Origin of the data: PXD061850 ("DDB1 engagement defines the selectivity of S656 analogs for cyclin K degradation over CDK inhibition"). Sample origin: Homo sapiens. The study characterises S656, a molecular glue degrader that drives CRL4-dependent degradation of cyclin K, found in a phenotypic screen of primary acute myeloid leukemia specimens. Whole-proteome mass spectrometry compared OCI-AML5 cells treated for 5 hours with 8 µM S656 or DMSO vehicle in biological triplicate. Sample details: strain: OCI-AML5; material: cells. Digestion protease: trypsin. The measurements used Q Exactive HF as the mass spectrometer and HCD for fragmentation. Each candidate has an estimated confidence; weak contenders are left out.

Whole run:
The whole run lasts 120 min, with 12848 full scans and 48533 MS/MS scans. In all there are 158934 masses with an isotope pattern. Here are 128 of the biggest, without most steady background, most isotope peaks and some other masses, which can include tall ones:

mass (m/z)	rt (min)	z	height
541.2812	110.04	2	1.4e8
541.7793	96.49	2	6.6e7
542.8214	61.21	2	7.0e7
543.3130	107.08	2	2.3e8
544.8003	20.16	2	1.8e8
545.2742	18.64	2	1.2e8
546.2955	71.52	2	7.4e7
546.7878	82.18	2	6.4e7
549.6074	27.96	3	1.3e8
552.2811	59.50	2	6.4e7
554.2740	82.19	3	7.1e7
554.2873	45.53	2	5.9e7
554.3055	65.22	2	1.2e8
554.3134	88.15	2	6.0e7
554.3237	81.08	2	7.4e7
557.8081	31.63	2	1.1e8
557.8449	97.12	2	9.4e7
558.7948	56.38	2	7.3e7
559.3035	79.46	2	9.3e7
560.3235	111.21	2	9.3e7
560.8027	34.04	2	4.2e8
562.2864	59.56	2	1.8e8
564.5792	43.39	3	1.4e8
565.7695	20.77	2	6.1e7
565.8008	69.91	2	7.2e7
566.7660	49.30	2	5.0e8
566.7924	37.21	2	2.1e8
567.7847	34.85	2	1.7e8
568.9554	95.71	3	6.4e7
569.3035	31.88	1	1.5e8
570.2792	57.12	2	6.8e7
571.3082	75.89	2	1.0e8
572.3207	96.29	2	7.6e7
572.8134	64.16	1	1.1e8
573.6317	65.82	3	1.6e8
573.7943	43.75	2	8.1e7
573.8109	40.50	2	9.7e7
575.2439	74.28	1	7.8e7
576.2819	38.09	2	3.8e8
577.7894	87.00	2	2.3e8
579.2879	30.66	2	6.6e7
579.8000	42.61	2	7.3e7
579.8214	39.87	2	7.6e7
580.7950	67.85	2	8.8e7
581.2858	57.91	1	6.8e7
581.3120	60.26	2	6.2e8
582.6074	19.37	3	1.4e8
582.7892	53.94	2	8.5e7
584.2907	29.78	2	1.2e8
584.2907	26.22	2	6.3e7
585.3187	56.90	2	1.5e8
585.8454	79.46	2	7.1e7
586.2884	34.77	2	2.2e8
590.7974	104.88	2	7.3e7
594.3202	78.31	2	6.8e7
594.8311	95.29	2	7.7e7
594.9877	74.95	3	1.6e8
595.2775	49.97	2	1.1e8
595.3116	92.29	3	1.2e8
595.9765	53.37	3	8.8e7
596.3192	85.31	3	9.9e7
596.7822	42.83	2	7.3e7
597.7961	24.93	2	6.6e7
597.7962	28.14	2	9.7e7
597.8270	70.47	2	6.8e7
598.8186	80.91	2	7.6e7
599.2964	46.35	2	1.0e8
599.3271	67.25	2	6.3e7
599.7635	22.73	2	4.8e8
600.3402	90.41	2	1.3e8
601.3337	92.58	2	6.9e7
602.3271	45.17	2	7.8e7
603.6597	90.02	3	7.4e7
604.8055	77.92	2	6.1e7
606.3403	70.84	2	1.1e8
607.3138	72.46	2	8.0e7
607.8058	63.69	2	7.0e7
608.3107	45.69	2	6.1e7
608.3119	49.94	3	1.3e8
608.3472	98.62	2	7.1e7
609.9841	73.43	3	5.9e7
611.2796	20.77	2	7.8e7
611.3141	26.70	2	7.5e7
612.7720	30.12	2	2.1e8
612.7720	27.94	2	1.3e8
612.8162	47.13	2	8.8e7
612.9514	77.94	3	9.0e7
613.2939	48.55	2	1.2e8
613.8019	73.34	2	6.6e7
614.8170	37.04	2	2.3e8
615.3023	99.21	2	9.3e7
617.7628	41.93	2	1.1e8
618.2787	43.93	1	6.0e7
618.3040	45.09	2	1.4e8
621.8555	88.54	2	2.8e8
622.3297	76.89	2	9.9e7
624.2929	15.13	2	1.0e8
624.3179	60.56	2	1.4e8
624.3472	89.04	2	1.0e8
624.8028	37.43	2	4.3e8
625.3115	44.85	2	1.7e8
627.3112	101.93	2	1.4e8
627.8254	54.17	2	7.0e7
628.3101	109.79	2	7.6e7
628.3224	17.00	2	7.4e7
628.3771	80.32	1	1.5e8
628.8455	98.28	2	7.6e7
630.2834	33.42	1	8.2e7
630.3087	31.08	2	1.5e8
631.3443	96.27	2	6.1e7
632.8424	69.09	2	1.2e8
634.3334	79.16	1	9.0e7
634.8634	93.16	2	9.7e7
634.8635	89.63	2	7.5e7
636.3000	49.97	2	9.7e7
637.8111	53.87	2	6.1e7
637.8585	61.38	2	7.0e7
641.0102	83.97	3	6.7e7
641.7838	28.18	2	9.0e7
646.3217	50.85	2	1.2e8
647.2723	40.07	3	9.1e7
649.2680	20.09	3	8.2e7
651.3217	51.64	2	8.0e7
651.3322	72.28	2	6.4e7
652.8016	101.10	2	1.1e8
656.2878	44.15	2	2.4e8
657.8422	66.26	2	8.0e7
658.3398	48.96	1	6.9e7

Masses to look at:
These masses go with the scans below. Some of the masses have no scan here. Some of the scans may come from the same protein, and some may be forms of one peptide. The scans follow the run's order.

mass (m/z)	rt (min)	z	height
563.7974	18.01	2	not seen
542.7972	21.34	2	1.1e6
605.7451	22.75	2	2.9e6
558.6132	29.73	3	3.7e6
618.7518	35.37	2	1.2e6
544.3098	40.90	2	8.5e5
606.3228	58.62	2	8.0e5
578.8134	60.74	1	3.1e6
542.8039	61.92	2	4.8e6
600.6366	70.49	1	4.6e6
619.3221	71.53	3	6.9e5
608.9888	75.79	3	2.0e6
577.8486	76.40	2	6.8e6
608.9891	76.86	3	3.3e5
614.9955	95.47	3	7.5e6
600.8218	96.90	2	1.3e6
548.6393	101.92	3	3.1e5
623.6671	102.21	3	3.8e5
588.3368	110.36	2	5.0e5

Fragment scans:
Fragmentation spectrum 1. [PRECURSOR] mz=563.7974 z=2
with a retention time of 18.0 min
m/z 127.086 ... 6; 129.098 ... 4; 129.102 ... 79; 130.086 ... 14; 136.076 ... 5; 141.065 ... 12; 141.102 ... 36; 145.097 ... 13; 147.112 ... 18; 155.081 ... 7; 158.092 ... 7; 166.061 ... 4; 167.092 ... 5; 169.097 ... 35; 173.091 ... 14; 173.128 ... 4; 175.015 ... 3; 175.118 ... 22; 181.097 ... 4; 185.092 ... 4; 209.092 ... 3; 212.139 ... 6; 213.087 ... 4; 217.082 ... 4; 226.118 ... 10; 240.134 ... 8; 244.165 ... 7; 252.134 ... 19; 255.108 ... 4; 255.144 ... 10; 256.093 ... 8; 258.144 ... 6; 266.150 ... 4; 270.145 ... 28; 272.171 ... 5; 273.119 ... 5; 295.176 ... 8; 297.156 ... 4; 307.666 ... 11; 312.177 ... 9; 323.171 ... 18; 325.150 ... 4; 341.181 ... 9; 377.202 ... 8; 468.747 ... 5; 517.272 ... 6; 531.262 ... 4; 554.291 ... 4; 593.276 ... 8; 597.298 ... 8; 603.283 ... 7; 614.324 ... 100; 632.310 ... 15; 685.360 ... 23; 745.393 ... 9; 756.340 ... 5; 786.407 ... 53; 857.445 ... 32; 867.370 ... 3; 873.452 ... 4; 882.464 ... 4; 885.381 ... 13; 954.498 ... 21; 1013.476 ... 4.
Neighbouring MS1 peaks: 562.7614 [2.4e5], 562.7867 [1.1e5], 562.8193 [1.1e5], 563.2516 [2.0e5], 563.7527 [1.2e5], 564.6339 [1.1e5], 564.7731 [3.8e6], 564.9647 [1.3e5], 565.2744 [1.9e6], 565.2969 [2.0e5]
Assigned peaks:
175.118  y1 +R
272.171  y2 +P
517.272  y5 +GTS
614.324  y6 +P
307.666  y6^2
685.360  y7 +A
786.407  y8 +T
857.445  y9 +A
954.498  y10 +P
173.091  b2 +AT
270.145  b3 +P
341.181  b4 +A
158.092  y1-NH3
255.144  y2-NH3
597.298  y6-NH3
468.747  y10-H2O^2
155.081  b2-H2O
252.134  b3-H2O
323.171  b4-H2O
145.097  a2
141.102  int(PA-CO)
169.097  int(PA)
185.092  int(SP)
226.118  int(APG)
Likeliest peptide: ATPATAPGTSPR (very strong, 99%)
Source protein: Arf-GAP with GTPase, ANK repeat and PH domain-containing protein 3 (AGAP3, Q96P47)

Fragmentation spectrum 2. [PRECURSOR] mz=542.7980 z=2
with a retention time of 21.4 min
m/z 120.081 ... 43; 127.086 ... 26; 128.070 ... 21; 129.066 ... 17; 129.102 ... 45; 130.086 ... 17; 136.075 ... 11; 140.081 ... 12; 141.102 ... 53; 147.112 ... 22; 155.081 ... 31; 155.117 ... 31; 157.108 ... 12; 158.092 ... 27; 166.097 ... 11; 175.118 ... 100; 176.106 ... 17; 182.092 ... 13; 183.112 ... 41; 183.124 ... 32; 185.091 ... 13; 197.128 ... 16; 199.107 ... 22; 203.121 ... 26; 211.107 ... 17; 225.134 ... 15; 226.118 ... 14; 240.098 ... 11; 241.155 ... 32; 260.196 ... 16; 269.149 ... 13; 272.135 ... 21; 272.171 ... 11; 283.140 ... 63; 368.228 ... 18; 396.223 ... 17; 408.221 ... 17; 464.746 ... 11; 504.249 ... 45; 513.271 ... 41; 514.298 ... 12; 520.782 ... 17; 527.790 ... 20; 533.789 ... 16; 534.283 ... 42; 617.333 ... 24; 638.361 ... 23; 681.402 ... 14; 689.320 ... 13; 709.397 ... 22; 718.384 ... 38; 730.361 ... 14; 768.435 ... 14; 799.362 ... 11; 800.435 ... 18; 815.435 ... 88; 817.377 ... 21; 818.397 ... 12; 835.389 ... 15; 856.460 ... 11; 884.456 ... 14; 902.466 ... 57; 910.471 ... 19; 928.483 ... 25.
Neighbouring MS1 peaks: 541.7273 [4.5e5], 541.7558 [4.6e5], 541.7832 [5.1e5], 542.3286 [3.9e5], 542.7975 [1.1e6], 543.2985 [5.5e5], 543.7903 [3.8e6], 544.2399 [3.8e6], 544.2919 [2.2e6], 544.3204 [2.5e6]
Assigned peaks:
175.118  y1 +R
504.249  y5
617.333  y6 +L
718.384  y7 +T
815.435  y8 +P
408.221  y8^2
902.466  y9 +S
183.124  b1 +(+26.02)-R
638.361  b6
709.397  b7 +A
910.471  b9 +SN
157.108  y1-H2O
158.092  y1-NH3
272.135  y2-NH3
884.456  y9-H2O
681.402  a7
533.789  p-H2O^2
534.283  p-NH3^2
Likeliest peptide: (+26.02)-RSPTLGASNR (strong, 90%)
Source protein: Myeloperoxidase (MPO, P05164)

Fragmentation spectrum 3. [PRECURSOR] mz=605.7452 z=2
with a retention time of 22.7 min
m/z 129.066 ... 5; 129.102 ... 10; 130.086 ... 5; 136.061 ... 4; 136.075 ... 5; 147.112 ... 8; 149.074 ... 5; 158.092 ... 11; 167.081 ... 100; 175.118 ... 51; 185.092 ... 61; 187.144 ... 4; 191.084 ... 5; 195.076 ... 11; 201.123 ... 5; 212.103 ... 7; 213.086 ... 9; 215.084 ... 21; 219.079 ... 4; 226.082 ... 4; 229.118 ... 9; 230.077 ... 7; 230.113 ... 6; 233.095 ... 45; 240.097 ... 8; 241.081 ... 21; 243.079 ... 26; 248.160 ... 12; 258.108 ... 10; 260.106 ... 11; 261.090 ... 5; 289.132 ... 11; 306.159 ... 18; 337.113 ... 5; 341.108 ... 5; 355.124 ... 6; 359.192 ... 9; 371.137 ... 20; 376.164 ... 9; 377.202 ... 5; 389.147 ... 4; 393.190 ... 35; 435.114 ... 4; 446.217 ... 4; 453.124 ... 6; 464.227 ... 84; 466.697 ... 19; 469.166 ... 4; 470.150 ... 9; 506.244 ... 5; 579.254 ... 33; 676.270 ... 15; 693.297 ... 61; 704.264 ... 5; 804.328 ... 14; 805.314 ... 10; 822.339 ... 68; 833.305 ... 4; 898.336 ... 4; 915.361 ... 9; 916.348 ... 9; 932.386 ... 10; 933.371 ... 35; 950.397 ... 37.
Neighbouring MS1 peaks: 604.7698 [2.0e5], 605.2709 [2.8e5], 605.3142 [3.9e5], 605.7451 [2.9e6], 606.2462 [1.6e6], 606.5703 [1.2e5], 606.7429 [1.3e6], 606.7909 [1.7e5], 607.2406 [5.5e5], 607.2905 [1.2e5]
Assigned peaks:
175.118  y1 +R
306.159  y2 +M
393.190  y3 +S
464.227  y4 +A
579.254  y5 +D
693.297  y6 +N
822.339  y7 +E
950.397  y8 +Q
261.090  b2 +EM
389.147  b3 +Q
158.092  y1-NH3
289.132  y2-NH3
376.164  y3-NH3
446.217  y4-H2O
676.270  y6-NH3
804.328  y7-H2O
805.314  y7-NH3
932.386  y8-H2O
933.371  y8-NH3
466.697  y8-H2O^2
243.079  b2-H2O
371.137  b3-H2O
233.095  a2
191.084  int(SM-CO)
219.079  int(SM)
230.077  int(ND)
230.113  int(QE-CO)
240.097  int(QE-H2O)
258.108  int(QE)
260.106  int(MQ)
Likeliest peptide: EMQENDASMR (very strong, 99%)
Source protein: Cytochrome b-c1 complex subunit 1, mitochondrial (UQCRC1, P31930)

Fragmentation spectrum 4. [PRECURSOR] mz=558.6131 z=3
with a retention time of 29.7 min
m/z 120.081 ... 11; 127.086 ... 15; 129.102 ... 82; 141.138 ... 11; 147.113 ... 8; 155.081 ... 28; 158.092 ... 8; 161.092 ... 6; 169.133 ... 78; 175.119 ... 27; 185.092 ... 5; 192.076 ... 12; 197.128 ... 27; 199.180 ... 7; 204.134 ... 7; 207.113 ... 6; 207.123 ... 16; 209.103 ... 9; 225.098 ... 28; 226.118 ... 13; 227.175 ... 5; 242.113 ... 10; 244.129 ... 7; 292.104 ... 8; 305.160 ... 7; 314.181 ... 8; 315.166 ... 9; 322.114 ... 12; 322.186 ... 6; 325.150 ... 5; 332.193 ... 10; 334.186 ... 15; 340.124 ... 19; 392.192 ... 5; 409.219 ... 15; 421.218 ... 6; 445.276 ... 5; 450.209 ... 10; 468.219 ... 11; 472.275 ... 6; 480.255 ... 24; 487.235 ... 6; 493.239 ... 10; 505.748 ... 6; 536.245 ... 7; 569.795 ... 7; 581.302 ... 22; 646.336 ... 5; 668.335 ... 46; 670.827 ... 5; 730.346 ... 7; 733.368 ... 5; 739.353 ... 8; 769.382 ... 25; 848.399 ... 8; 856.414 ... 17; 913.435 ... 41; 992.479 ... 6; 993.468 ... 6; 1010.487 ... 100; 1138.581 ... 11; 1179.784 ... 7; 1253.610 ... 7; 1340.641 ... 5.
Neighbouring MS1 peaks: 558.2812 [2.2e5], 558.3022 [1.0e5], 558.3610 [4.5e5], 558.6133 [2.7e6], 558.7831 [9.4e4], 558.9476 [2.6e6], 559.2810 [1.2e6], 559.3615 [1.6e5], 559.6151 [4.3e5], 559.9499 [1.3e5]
Assigned peaks:
175.119  y1 +R
322.186  y2 +F
409.219  y3 +S
480.255  y4 +A
581.302  y5 +T
668.335  y6 +S
769.382  y7 +T
856.414  y8 +S
913.435  y9 +G
1010.487  y10 +P
505.748  y10^2
1138.581  y11 +K
569.795  y11^2
1253.610  y12 +D
1340.641  y13 +S
670.827  y13^2
739.353  y14^2 +H
493.239  y14^3
197.128  b2 +(+26.02)-VA
334.186  b3 +H
421.218  b4 +S
536.245  b5 +D
158.092  y1-NH3
305.160  y2-NH3
392.192  y3-NH3
992.479  y10-H2O
993.468  y10-NH3
730.346  y14-H2O^2
169.133  a2
127.086  int(PG-CO)
155.081  int(PG)
209.103  int(AH)
225.098  int(HS)
242.113  int(PGS)
244.129  int(DK)
322.114  int(HSD-H2O)
340.124  int(HSD)
468.219  int(HSDK)
120.081  imm F
Likeliest peptide: (+26.02)-VAHSDKPGSTSTASFR (strong, 90%)
Source protein: Vesicle-associated membrane protein-associated protein A (VAPA, Q9P0L0)

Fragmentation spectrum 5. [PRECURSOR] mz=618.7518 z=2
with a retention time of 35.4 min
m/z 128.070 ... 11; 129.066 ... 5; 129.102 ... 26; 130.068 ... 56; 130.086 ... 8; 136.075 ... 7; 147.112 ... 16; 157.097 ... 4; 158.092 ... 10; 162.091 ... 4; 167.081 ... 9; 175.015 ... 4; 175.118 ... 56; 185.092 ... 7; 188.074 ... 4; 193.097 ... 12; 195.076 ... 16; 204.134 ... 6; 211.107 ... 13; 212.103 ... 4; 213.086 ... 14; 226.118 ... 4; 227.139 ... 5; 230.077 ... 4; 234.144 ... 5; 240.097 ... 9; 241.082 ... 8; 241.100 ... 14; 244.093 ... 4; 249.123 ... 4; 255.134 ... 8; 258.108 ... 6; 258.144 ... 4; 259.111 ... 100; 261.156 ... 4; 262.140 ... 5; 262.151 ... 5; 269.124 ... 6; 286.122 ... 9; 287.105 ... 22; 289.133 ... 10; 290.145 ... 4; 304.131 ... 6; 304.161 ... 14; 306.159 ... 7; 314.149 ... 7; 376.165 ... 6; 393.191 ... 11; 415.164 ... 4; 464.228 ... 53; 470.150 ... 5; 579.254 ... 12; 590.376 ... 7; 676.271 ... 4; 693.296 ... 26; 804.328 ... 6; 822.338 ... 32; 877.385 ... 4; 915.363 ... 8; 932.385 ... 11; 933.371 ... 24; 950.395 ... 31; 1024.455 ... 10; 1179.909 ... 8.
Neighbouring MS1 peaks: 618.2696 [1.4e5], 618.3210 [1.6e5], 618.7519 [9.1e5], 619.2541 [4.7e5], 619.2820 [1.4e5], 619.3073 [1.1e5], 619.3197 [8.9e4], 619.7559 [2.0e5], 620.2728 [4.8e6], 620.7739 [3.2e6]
Against scan 3, the neutral mass is about 26.01 Da heavier. Shared peaks include that scan's y1, y2, y3, y4, y5, y6, y7 and y8. Moved by the same mass: that scan's b2 to 287.105, b3 to 415.164.
Assigned peaks:
175.118  y1 +R
306.159  y2 +M
393.191  y3 +S
464.228  y4 +A
579.254  y5 +D
693.296  y6 +N
822.338  y7 +E
950.395  y8 +Q
287.105  b2 +(+26.02)-EM
415.164  b3 +Q
158.092  y1-NH3
289.133  y2-NH3
376.165  y3-NH3
676.271  y6-NH3
804.328  y7-H2O
932.385  y8-H2O
933.371  y8-NH3
128.070  a1
259.111  a2
230.077  int(ND)
240.097  int(QE-H2O)
244.093  int(EN)
258.108  int(QE)
Likeliest peptide: (+26.02)-EMQENDASMR (strong, 90%)
Source protein: Cytochrome b-c1 complex subunit 1, mitochondrial (UQCRC1, P31930)

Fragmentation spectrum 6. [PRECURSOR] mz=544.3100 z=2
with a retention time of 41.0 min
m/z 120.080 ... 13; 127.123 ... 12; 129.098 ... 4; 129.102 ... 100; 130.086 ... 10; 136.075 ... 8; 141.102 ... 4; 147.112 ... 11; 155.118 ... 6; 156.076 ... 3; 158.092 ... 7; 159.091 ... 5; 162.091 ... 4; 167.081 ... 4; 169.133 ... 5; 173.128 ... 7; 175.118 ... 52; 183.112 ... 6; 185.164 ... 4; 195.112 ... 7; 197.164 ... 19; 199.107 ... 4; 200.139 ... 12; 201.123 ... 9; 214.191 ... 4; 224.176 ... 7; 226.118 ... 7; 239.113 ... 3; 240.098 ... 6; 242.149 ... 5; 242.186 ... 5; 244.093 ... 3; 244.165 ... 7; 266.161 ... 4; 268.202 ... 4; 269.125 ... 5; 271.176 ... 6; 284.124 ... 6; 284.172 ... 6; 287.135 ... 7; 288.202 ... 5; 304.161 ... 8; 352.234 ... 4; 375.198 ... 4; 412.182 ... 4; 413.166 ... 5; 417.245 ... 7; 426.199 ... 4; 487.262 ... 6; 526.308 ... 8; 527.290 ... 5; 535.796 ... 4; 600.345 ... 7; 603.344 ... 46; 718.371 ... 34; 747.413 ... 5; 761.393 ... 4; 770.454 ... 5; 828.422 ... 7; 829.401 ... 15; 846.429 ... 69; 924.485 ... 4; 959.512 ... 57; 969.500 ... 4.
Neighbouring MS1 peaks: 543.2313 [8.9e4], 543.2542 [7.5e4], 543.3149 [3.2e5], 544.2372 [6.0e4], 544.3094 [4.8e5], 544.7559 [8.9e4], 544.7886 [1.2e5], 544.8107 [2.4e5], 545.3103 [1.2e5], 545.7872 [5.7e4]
Assigned peaks:
175.118  y1 +R
304.161  y2 +E
417.245  y3 +L
603.344  y5 +SV
718.371  y6 +D
846.429  y7 +Q
959.512  y8 +L
242.186  b2 +KL
158.092  y1-NH3
287.135  y2-NH3
828.422  y7-H2O
829.401  y7-NH3
224.176  b2-H2O
352.234  b3-H2O
214.191  a2
535.796  p-NH3^2
242.149  int(LQ)
244.093  int(QD)
Likeliest peptide: KLQDSVLER (very strong, 99%)
Source protein: Golgi phosphoprotein 3-like (GOLPH3L, Q9H4A5)

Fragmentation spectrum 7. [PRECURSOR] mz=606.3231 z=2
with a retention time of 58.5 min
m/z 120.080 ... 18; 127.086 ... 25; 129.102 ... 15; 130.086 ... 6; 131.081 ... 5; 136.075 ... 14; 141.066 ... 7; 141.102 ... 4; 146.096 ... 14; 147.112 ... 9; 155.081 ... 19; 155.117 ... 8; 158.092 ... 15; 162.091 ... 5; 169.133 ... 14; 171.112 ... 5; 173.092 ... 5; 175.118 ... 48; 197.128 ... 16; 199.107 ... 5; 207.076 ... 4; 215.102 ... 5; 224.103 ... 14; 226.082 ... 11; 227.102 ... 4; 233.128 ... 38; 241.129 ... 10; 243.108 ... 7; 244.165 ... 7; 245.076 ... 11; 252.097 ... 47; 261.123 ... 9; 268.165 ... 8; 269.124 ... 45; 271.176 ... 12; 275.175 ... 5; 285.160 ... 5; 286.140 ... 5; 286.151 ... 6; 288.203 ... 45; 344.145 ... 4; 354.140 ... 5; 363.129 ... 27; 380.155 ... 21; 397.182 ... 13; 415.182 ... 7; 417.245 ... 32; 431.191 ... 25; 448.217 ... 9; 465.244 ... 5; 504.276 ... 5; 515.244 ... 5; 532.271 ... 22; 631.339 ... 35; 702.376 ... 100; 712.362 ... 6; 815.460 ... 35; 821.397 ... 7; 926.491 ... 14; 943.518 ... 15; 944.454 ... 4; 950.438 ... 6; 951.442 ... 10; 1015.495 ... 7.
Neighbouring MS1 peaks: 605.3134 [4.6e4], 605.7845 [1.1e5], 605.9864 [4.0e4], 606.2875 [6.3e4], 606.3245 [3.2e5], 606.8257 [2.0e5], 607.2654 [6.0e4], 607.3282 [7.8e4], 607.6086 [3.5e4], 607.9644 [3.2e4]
Assigned peaks:
175.118  y1 +R
288.203  y2 +I
417.245  y3 +E
532.271  y4 +D
631.339  y5 +V
702.376  y6 +A
815.460  y7 +I
943.518  y8 +Q
155.081  b1 +(+26.02)-Q
269.124  b2 +N
397.182  b3 +Q
158.092  y1-NH3
271.176  y2-NH3
515.244  y4-NH3
926.491  y8-NH3
252.097  b2-NH3
380.155  b3-NH3
127.086  a1
241.129  a2
171.112  int(AV)
215.102  int(VD)
243.108  int(NQ)
245.076  int(DE)
286.140  int(AVD)
344.145  int(VDE)
415.182  int(AVDE)
Likeliest peptide: (+26.02)-QNQIAVDEIR (strong, 90%)
Source protein: Myeloperoxidase (MPO, P05164)

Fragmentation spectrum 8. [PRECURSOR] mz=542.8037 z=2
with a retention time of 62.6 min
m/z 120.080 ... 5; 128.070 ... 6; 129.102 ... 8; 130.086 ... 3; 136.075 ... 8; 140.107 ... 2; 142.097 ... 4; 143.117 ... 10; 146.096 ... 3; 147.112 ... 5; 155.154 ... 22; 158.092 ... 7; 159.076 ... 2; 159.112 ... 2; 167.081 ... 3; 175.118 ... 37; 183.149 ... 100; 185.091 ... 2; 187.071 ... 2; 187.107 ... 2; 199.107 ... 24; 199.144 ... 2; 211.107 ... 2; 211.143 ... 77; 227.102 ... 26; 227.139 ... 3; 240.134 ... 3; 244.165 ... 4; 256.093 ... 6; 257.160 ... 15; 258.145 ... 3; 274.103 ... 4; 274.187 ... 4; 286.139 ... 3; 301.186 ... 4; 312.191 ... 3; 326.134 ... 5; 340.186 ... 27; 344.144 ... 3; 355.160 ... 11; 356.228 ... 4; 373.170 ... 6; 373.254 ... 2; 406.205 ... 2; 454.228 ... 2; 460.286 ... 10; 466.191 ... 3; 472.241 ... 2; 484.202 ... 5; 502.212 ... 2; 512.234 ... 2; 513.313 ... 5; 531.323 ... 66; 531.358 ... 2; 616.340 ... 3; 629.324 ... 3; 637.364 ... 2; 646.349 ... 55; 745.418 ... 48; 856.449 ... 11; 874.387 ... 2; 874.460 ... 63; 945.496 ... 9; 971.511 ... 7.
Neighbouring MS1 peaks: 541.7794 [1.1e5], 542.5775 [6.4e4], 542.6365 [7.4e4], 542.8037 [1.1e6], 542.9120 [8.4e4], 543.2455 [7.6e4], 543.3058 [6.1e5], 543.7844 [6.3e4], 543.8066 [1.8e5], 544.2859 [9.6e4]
Assigned peaks:
175.118  y1 +R
274.187  y2 +V
373.254  y3 +V
460.286  y4 +S
531.323  y5 +A
646.349  y6 +D
745.418  y7 +V
874.460  y8 +E
945.496  y9 +A
140.107  b1 +(+26.02)-I
211.143  b2 +A
340.186  b3 +E
158.092  y1-NH3
257.160  y2-NH3
356.228  y3-NH3
513.313  y5-H2O
629.324  y6-NH3
856.449  y8-H2O
183.149  a2
312.191  a3
159.076  int(AS)
159.112  int(SV-CO)
187.071  int(DA)
187.107  int(SV)
199.144  int(VV)
240.134  int(ASV-H2O)
256.093  int(DAS-H2O)
258.145  int(ASV)
274.103  int(DAS)
286.139  int(VDA)
326.134  int(EVD-H2O)
344.144  int(EVD)
373.170  int(VDAS)
Likeliest peptide: (+26.02)-IAEVDASVVR (strong, 85%)
Source protein: Cytochrome b-c1 complex subunit 1, mitochondrial (UQCRC1, P31930)

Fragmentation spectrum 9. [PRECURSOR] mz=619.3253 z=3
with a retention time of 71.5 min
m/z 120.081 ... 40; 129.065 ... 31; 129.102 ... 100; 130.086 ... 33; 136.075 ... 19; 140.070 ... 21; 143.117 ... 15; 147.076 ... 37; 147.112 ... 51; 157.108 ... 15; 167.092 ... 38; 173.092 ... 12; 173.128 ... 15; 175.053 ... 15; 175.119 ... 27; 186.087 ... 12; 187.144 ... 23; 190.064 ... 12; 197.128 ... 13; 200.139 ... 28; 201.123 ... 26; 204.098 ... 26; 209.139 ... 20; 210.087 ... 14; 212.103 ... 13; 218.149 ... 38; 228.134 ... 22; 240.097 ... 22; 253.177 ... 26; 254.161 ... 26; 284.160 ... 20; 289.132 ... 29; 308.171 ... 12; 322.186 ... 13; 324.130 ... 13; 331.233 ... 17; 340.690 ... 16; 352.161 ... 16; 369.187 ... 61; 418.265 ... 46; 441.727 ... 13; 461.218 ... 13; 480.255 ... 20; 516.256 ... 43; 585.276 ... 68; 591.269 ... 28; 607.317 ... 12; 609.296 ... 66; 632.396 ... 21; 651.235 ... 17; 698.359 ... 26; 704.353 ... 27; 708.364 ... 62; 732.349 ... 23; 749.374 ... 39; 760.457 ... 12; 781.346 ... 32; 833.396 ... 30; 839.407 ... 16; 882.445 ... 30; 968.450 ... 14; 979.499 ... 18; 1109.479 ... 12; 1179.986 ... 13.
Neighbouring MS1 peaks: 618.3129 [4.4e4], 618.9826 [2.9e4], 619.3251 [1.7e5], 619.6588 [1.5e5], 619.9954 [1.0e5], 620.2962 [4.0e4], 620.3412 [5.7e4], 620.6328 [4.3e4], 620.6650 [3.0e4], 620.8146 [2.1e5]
Assigned peaks:
147.112  y1 +K
218.149  y2 +A
331.233  y3 +I
418.265  y4 +S
632.396  y6 +TI
760.457  y7 +Q
173.092  b2 +TA
480.255  b4 +IH(+57.02)
609.296  b5 +E
708.364  b6 +V
839.407  b7 +M
968.450  b8 +E
129.102  y1-H2O
130.086  y1-NH3
200.139  y2-H2O
201.123  y2-NH3
Likeliest peptide: TAIH(+57.02)EVMEQQTISIAK (very weak, 35%); else (+57.02)-TAIHEVMEQQTISIAK (very weak, 35%)
Source protein: DNA replication licensing factor MCM7 (MCM7, P33993), if the peptide is right

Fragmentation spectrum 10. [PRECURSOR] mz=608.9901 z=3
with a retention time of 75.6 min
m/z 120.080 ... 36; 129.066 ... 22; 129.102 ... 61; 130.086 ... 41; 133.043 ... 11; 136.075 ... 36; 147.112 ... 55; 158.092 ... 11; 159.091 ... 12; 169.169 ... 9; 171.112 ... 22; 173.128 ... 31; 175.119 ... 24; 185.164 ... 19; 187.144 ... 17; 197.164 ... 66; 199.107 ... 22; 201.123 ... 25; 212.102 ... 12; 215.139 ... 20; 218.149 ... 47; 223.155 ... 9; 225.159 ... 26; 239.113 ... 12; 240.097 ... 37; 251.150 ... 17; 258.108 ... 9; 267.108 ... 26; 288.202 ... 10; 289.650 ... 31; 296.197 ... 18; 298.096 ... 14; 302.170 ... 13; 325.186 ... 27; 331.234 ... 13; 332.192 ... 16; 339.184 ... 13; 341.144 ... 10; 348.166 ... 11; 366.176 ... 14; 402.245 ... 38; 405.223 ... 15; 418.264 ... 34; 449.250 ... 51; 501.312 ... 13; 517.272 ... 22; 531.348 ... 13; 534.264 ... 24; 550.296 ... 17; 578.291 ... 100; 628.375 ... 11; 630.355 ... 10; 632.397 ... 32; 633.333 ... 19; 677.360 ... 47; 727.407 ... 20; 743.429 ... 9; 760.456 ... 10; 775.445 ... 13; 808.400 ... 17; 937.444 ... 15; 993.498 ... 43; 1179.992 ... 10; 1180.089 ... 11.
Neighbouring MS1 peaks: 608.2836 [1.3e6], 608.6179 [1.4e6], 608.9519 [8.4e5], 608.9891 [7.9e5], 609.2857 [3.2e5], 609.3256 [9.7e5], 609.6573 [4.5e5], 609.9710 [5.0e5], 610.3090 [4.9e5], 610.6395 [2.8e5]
Assigned peaks:
147.112  y1 +K
218.149  y2 +A
331.234  y3 +I
418.264  y4 +S
531.348  y5 +I
632.397  y6 +T
760.456  y7 +Q
199.107  b2 +(+26.02)-TA
449.250  b4 +IH
578.291  b5 +E
289.650  b5^2
677.360  b6 +V
339.184  b6^2
808.400  b7 +M
937.444  b8 +E
129.102  y1-H2O
130.086  y1-NH3
201.123  y2-NH3
743.429  y7-NH3
171.112  a2
550.296  a5
302.170  int(TIS)
348.166  int(HEV-H2O)
366.176  int(HEV)
Likeliest peptide: (+26.02)-TAIHEVMEQQTISIAK (strong, 85%)
Source protein: DNA replication licensing factor MCM7 (MCM7, P33993)

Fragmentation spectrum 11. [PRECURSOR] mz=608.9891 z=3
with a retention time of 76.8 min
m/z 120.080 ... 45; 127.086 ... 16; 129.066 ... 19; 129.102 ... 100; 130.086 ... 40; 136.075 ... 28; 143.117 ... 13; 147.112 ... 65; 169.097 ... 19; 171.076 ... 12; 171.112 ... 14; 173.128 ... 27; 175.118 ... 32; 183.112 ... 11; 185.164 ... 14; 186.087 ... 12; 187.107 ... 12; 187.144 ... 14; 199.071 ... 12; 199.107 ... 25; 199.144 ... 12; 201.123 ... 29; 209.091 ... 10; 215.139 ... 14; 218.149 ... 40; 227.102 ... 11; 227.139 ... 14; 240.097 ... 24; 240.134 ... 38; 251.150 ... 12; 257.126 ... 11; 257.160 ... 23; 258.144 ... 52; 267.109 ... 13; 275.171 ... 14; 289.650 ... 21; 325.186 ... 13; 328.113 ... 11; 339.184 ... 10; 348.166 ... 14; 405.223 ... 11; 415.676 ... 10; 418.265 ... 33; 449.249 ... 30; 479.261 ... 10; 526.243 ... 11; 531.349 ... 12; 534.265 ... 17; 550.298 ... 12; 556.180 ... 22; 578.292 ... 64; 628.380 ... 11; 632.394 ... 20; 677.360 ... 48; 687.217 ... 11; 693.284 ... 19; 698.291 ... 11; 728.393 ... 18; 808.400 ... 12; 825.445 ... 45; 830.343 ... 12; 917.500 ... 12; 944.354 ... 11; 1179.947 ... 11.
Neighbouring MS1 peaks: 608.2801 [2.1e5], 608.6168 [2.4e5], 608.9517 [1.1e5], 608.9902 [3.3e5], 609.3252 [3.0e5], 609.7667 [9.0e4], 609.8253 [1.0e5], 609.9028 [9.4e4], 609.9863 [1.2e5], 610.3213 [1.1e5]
The same precursor as scan 10. Shared peaks include that scan's b6, b6^2, b7, y1, y2, y4, y5 and y6.
Assigned peaks:
147.112  y1 +K
218.149  y2 +A
418.265  y4 +SI
531.349  y5 +I
632.394  y6 +T
199.107  b2 +(+26.02)-TA
449.249  b4 +IH
578.292  b5 +E
289.650  b5^2
677.360  b6 +V
339.184  b6^2
808.400  b7 +M
129.102  y1-H2O
130.086  y1-NH3
201.123  y2-NH3
171.112  a2
550.298  a5
479.261  int(IHEV)
Likeliest peptide: (+26.02)-TAIHEVMEQQTISIAK (strong, 85%)
Source protein: DNA replication licensing factor MCM7 (MCM7, P33993)

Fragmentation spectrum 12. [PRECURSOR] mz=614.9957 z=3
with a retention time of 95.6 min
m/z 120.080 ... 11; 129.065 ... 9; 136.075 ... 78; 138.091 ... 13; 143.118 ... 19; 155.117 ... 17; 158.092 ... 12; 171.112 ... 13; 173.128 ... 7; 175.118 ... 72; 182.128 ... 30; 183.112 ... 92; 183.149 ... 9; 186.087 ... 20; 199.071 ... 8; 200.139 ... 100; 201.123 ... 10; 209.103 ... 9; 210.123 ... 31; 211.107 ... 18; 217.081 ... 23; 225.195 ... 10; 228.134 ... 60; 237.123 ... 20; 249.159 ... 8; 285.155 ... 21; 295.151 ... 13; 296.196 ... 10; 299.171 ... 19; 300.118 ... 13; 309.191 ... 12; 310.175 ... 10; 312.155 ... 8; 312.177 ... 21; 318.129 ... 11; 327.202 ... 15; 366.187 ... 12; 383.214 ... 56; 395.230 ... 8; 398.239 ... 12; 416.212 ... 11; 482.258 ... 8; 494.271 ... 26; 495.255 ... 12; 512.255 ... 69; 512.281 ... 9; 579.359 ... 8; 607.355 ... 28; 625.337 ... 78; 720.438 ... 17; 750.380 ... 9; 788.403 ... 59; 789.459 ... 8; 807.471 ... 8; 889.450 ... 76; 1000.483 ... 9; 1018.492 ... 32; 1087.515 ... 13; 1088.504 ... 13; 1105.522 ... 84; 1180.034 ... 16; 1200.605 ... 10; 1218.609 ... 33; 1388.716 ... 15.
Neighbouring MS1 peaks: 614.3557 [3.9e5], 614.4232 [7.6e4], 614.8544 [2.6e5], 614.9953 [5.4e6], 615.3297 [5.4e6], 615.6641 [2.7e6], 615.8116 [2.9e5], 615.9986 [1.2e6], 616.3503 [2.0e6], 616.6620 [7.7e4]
Assigned peaks:
175.118  y1 +R
312.177  y2 +H
383.214  y3 +A
512.255  y4 +E
625.337  y5 +L
788.403  y6 +Y
889.450  y7 +T
1018.492  y8 +E
1105.522  y9 +S
1218.609  y10 +L
1388.716  y12 +GL
228.134  b2 +QV
327.202  b3 +V
512.281  b5 +QG
158.092  y1-NH3
295.151  y2-NH3
366.187  y3-NH3
1000.483  y8-H2O
1087.515  y9-H2O
1088.504  y9-NH3
750.380  y13-NH3^2
210.123  b2-H2O
211.107  b2-NH3
309.191  b3-H2O
310.175  b3-NH3
494.271  b5-H2O
495.255  b5-NH3
607.355  b6-H2O
720.438  b7-H2O
807.471  b8-H2O
200.139  a2
143.118  int(GL-CO)
171.112  int(GL)
173.128  int(LS-CO)
183.112  int(LS-H2O)
186.087  int(QG)
199.071  int(SE-H2O)
201.123  int(LS)
209.103  int(AH)
217.081  int(SE)
285.155  int(VQG)
299.171  int(QGL)
300.118  int(SET-H2O)
318.129  int(SET)
398.239  int(VQGL)
136.075  imm Y
Likeliest peptide: QVVQGLLSETYLEAHR (very strong, 99%)
Source protein: DNA replication licensing factor MCM7 (MCM7, P33993)

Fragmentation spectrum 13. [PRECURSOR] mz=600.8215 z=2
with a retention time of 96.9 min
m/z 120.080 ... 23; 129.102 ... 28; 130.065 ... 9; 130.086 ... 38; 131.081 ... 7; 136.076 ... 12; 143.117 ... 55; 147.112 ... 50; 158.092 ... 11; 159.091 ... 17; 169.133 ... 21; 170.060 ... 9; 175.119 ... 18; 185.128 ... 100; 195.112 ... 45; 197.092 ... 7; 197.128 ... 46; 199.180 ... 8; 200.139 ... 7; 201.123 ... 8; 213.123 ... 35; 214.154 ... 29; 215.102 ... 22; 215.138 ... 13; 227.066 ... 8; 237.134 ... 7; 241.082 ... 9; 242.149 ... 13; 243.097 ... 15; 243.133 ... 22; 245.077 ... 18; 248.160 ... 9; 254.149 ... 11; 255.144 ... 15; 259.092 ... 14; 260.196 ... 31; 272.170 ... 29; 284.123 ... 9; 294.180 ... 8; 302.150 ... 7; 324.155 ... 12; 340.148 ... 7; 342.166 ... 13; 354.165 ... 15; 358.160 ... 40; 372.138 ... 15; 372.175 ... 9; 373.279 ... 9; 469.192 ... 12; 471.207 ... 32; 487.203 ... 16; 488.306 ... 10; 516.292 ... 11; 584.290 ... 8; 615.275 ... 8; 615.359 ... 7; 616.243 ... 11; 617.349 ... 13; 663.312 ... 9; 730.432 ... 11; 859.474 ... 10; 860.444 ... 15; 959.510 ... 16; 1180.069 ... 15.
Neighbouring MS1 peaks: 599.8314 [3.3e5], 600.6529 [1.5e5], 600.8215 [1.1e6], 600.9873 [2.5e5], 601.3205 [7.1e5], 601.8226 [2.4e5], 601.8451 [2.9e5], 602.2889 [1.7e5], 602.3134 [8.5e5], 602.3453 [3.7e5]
Assigned peaks:
147.112  y1 +K
260.196  y2 +I
373.279  y3 +I
488.306  y4 +D
617.349  y5 +E
730.432  y6 +I
859.474  y7 +E
213.123  b2 +(+26.02)-VS
342.166  b3 +E
471.207  b4 +E
584.290  b5 +I
129.102  y1-H2O
130.086  y1-NH3
195.112  b2-H2O
324.155  b3-H2O
185.128  a2
340.148  int(IED-H2O)
354.165  int(EEI-H2O)
358.160  int(IED)
372.175  int(EEI)
487.203  int(EIED)
Likeliest peptide: (+26.02)-VSEEIEDIIK (strong, 90%)
Source protein: Gamma-glutamylcyclotransferase (GGCT, O75223)

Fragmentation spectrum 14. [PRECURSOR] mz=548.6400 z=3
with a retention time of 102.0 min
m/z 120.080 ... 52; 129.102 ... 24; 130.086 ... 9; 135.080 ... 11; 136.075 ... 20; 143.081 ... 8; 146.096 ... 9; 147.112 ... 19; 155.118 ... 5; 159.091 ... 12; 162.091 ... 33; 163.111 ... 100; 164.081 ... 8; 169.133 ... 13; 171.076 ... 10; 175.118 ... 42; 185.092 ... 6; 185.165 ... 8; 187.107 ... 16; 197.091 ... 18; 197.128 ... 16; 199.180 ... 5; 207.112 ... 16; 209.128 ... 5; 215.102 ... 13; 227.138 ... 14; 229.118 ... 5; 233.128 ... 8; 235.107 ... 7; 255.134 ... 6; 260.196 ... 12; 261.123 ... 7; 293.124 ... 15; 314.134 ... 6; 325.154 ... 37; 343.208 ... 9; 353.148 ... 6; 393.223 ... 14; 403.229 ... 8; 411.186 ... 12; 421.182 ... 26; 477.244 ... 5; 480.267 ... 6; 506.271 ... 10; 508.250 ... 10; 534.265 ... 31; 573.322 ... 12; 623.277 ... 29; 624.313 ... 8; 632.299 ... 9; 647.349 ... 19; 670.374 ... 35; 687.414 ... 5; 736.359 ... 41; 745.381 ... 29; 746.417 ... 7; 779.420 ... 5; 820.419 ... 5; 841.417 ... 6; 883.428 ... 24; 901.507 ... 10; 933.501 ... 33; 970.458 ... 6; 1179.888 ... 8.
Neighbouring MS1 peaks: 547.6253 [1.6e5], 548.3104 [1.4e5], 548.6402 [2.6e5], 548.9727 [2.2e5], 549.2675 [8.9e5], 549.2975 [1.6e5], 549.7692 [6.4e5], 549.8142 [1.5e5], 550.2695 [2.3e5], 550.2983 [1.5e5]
Assigned peaks:
147.112  y1 +K
260.196  y2 +L
573.322  y5 +PTD
670.374  y6 +P
164.081  b1 +(+26.02)-H
293.124  b2 +E
421.182  b3 +Q
534.265  b4 +I
647.349  b5 +L
746.417  b6 +V
129.102  y1-H2O
130.086  y1-NH3
506.271  a4
Likeliest peptide: (+26.02)-HEQILVLDPPTDLK (strong, 85%)
Source protein: Vesicle-associated membrane protein-associated protein A (VAPA, Q9P0L0)

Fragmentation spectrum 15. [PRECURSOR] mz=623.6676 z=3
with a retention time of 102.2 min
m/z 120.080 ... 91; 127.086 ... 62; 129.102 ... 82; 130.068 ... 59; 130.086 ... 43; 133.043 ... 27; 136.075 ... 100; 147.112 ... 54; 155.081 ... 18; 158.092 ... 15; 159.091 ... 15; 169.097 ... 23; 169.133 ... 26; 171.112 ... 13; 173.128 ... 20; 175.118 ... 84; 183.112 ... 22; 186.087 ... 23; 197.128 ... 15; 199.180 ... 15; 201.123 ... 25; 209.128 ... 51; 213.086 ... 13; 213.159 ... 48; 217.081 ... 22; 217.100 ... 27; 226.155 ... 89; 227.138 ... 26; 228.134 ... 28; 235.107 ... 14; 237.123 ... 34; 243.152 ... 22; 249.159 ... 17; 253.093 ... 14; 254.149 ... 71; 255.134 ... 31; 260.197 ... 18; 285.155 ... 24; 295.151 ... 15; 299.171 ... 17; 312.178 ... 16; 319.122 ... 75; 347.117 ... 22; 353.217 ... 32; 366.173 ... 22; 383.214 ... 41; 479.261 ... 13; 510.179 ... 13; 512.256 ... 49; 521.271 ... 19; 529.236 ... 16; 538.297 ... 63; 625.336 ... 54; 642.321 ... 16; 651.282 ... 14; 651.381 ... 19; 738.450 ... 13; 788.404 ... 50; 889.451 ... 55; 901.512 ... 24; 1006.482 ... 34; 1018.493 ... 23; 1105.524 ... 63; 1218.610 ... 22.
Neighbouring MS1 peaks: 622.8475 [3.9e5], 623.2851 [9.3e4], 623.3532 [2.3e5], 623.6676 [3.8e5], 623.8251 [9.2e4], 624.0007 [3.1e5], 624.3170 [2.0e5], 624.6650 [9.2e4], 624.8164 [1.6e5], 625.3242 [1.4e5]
Relative to scan 12, the neutral mass is about 26.02 Da heavier. Recurring here: scan 12's y3, y4, y5, y6, y7, y8, y9 and y10. Shifted by that mass: that scan's b2 to 254.149, b3 to 353.217, b5 to 538.297.
Assigned peaks:
175.118  y1 +R
312.178  y2 +H
383.214  y3 +A
512.256  y4 +E
625.336  y5 +L
788.404  y6 +Y
889.451  y7 +T
1018.493  y8 +E
1105.524  y9 +S
1218.610  y10 +L
155.081  b1 +(+26.02)-Q
254.149  b2 +V
353.217  b3 +V
538.297  b5 +QG
651.381  b6 +L
158.092  y1-NH3
295.151  y2-NH3
237.123  b2-NH3
521.271  b5-NH3
127.086  a1
226.155  a2
171.112  int(GL)
173.128  int(LS-CO)
183.112  int(LS-H2O)
186.087  int(QG)
201.123  int(LS)
217.081  int(SE)
228.134  int(VQ)
285.155  int(VQG)
299.171  int(QGL)
136.075  imm Y
Likeliest peptide: (+26.02)-QVVQGLLSETYLEAHR (strong, 90%)
Source protein: DNA replication licensing factor MCM7 (MCM7, P33993)

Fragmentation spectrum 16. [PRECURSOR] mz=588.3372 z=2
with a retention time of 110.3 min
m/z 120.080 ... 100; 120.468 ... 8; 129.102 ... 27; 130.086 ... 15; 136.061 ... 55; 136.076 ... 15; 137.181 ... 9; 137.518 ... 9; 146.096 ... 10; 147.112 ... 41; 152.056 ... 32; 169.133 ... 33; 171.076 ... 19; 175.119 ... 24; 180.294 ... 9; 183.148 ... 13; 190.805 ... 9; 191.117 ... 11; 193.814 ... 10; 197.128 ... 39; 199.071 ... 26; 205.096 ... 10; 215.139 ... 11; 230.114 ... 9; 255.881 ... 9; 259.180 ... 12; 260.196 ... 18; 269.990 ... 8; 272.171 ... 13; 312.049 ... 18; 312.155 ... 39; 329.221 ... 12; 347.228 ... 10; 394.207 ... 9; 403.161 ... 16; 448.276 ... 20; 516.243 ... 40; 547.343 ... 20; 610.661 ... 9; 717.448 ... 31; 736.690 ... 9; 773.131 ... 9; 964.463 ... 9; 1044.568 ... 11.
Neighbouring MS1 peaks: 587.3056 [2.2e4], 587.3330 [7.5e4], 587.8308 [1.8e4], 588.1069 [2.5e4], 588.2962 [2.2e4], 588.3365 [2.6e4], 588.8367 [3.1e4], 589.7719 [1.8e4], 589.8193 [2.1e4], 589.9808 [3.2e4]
Assigned peaks:
147.112  y1 +K
260.196  y2 +L
347.228  y3 +S
448.276  y4 +T
547.343  y5 +V
717.448  y7 +GL
197.128  b2 +(+26.02)-IG
312.155  b3 +D
516.243  b5 +FG
129.102  y1-H2O
130.086  y1-NH3
329.221  y3-H2O
169.133  a2
205.096  int(FG)
120.080  imm F
Likeliest peptide: (+26.02)-IGDFGLVTSLK (strong, 90%)
Source protein: Interferon-induced, double-stranded RNA-activated protein kinase (EIF2AK2, P19525)

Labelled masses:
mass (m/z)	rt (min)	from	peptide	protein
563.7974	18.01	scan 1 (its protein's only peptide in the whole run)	ATPATAPGTSPR	AGAP3 (rests on one peptide)
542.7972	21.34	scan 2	(+26.02)-RSPTLGASNR	MPO
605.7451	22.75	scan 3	EMQENDASMR	UQCRC1
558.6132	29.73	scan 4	(+26.02)-VAHSDKPGSTSTASFR	VAPA
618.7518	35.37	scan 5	(+26.02)-EMQENDASMR	UQCRC1
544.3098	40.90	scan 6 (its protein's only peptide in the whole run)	KLQDSVLER	GOLPH3L (rests on one peptide)
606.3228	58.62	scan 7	(+26.02)-QNQIAVDEIR	MPO
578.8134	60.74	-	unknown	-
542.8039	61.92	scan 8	(+26.02)-IAEVDASVVR	UQCRC1
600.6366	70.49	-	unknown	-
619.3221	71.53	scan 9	TAIH(+57.02)EVMEQQTISIAK (only a guess)	MCM7, if the peptide is right
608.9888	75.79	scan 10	(+26.02)-TAIHEVMEQQTISIAK	MCM7
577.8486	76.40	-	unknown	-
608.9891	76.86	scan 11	(+26.02)-TAIHEVMEQQTISIAK	MCM7
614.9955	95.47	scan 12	QVVQGLLSETYLEAHR	MCM7
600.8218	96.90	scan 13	(+26.02)-VSEEIEDIIK	GGCT
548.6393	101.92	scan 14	(+26.02)-HEQILVLDPPTDLK	VAPA
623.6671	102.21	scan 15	(+26.02)-QVVQGLLSETYLEAHR	MCM7
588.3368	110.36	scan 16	(+26.02)-IGDFGLVTSLK	EIF2AK2

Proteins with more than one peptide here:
- Scans 2 and 7: 2 peptides of Myeloperoxidase (MPO, P05164). These scans cover residues 184-193 and 560-569 of its 745 residues.
- Scans 3, 5 and 8: 2 peptides of Cytochrome b-c1 complex subunit 1, mitochondrial (UQCRC1, P31930). These scans cover residues 171-180 and 433-442 of its 480 residues.
- Scans 4 and 14: 2 peptides of Vesicle-associated membrane protein-associated protein A (VAPA, Q9P0L0). These scans cover residues 11-24 and 206-221 of its 249 residues.
- Scans 10, 11, 12 and 15: 2 peptides of DNA replication licensing factor MCM7 (MCM7, P33993). These scans cover residues 287-302 and 456-471 of its 719 residues. Scan 9 may belong here too.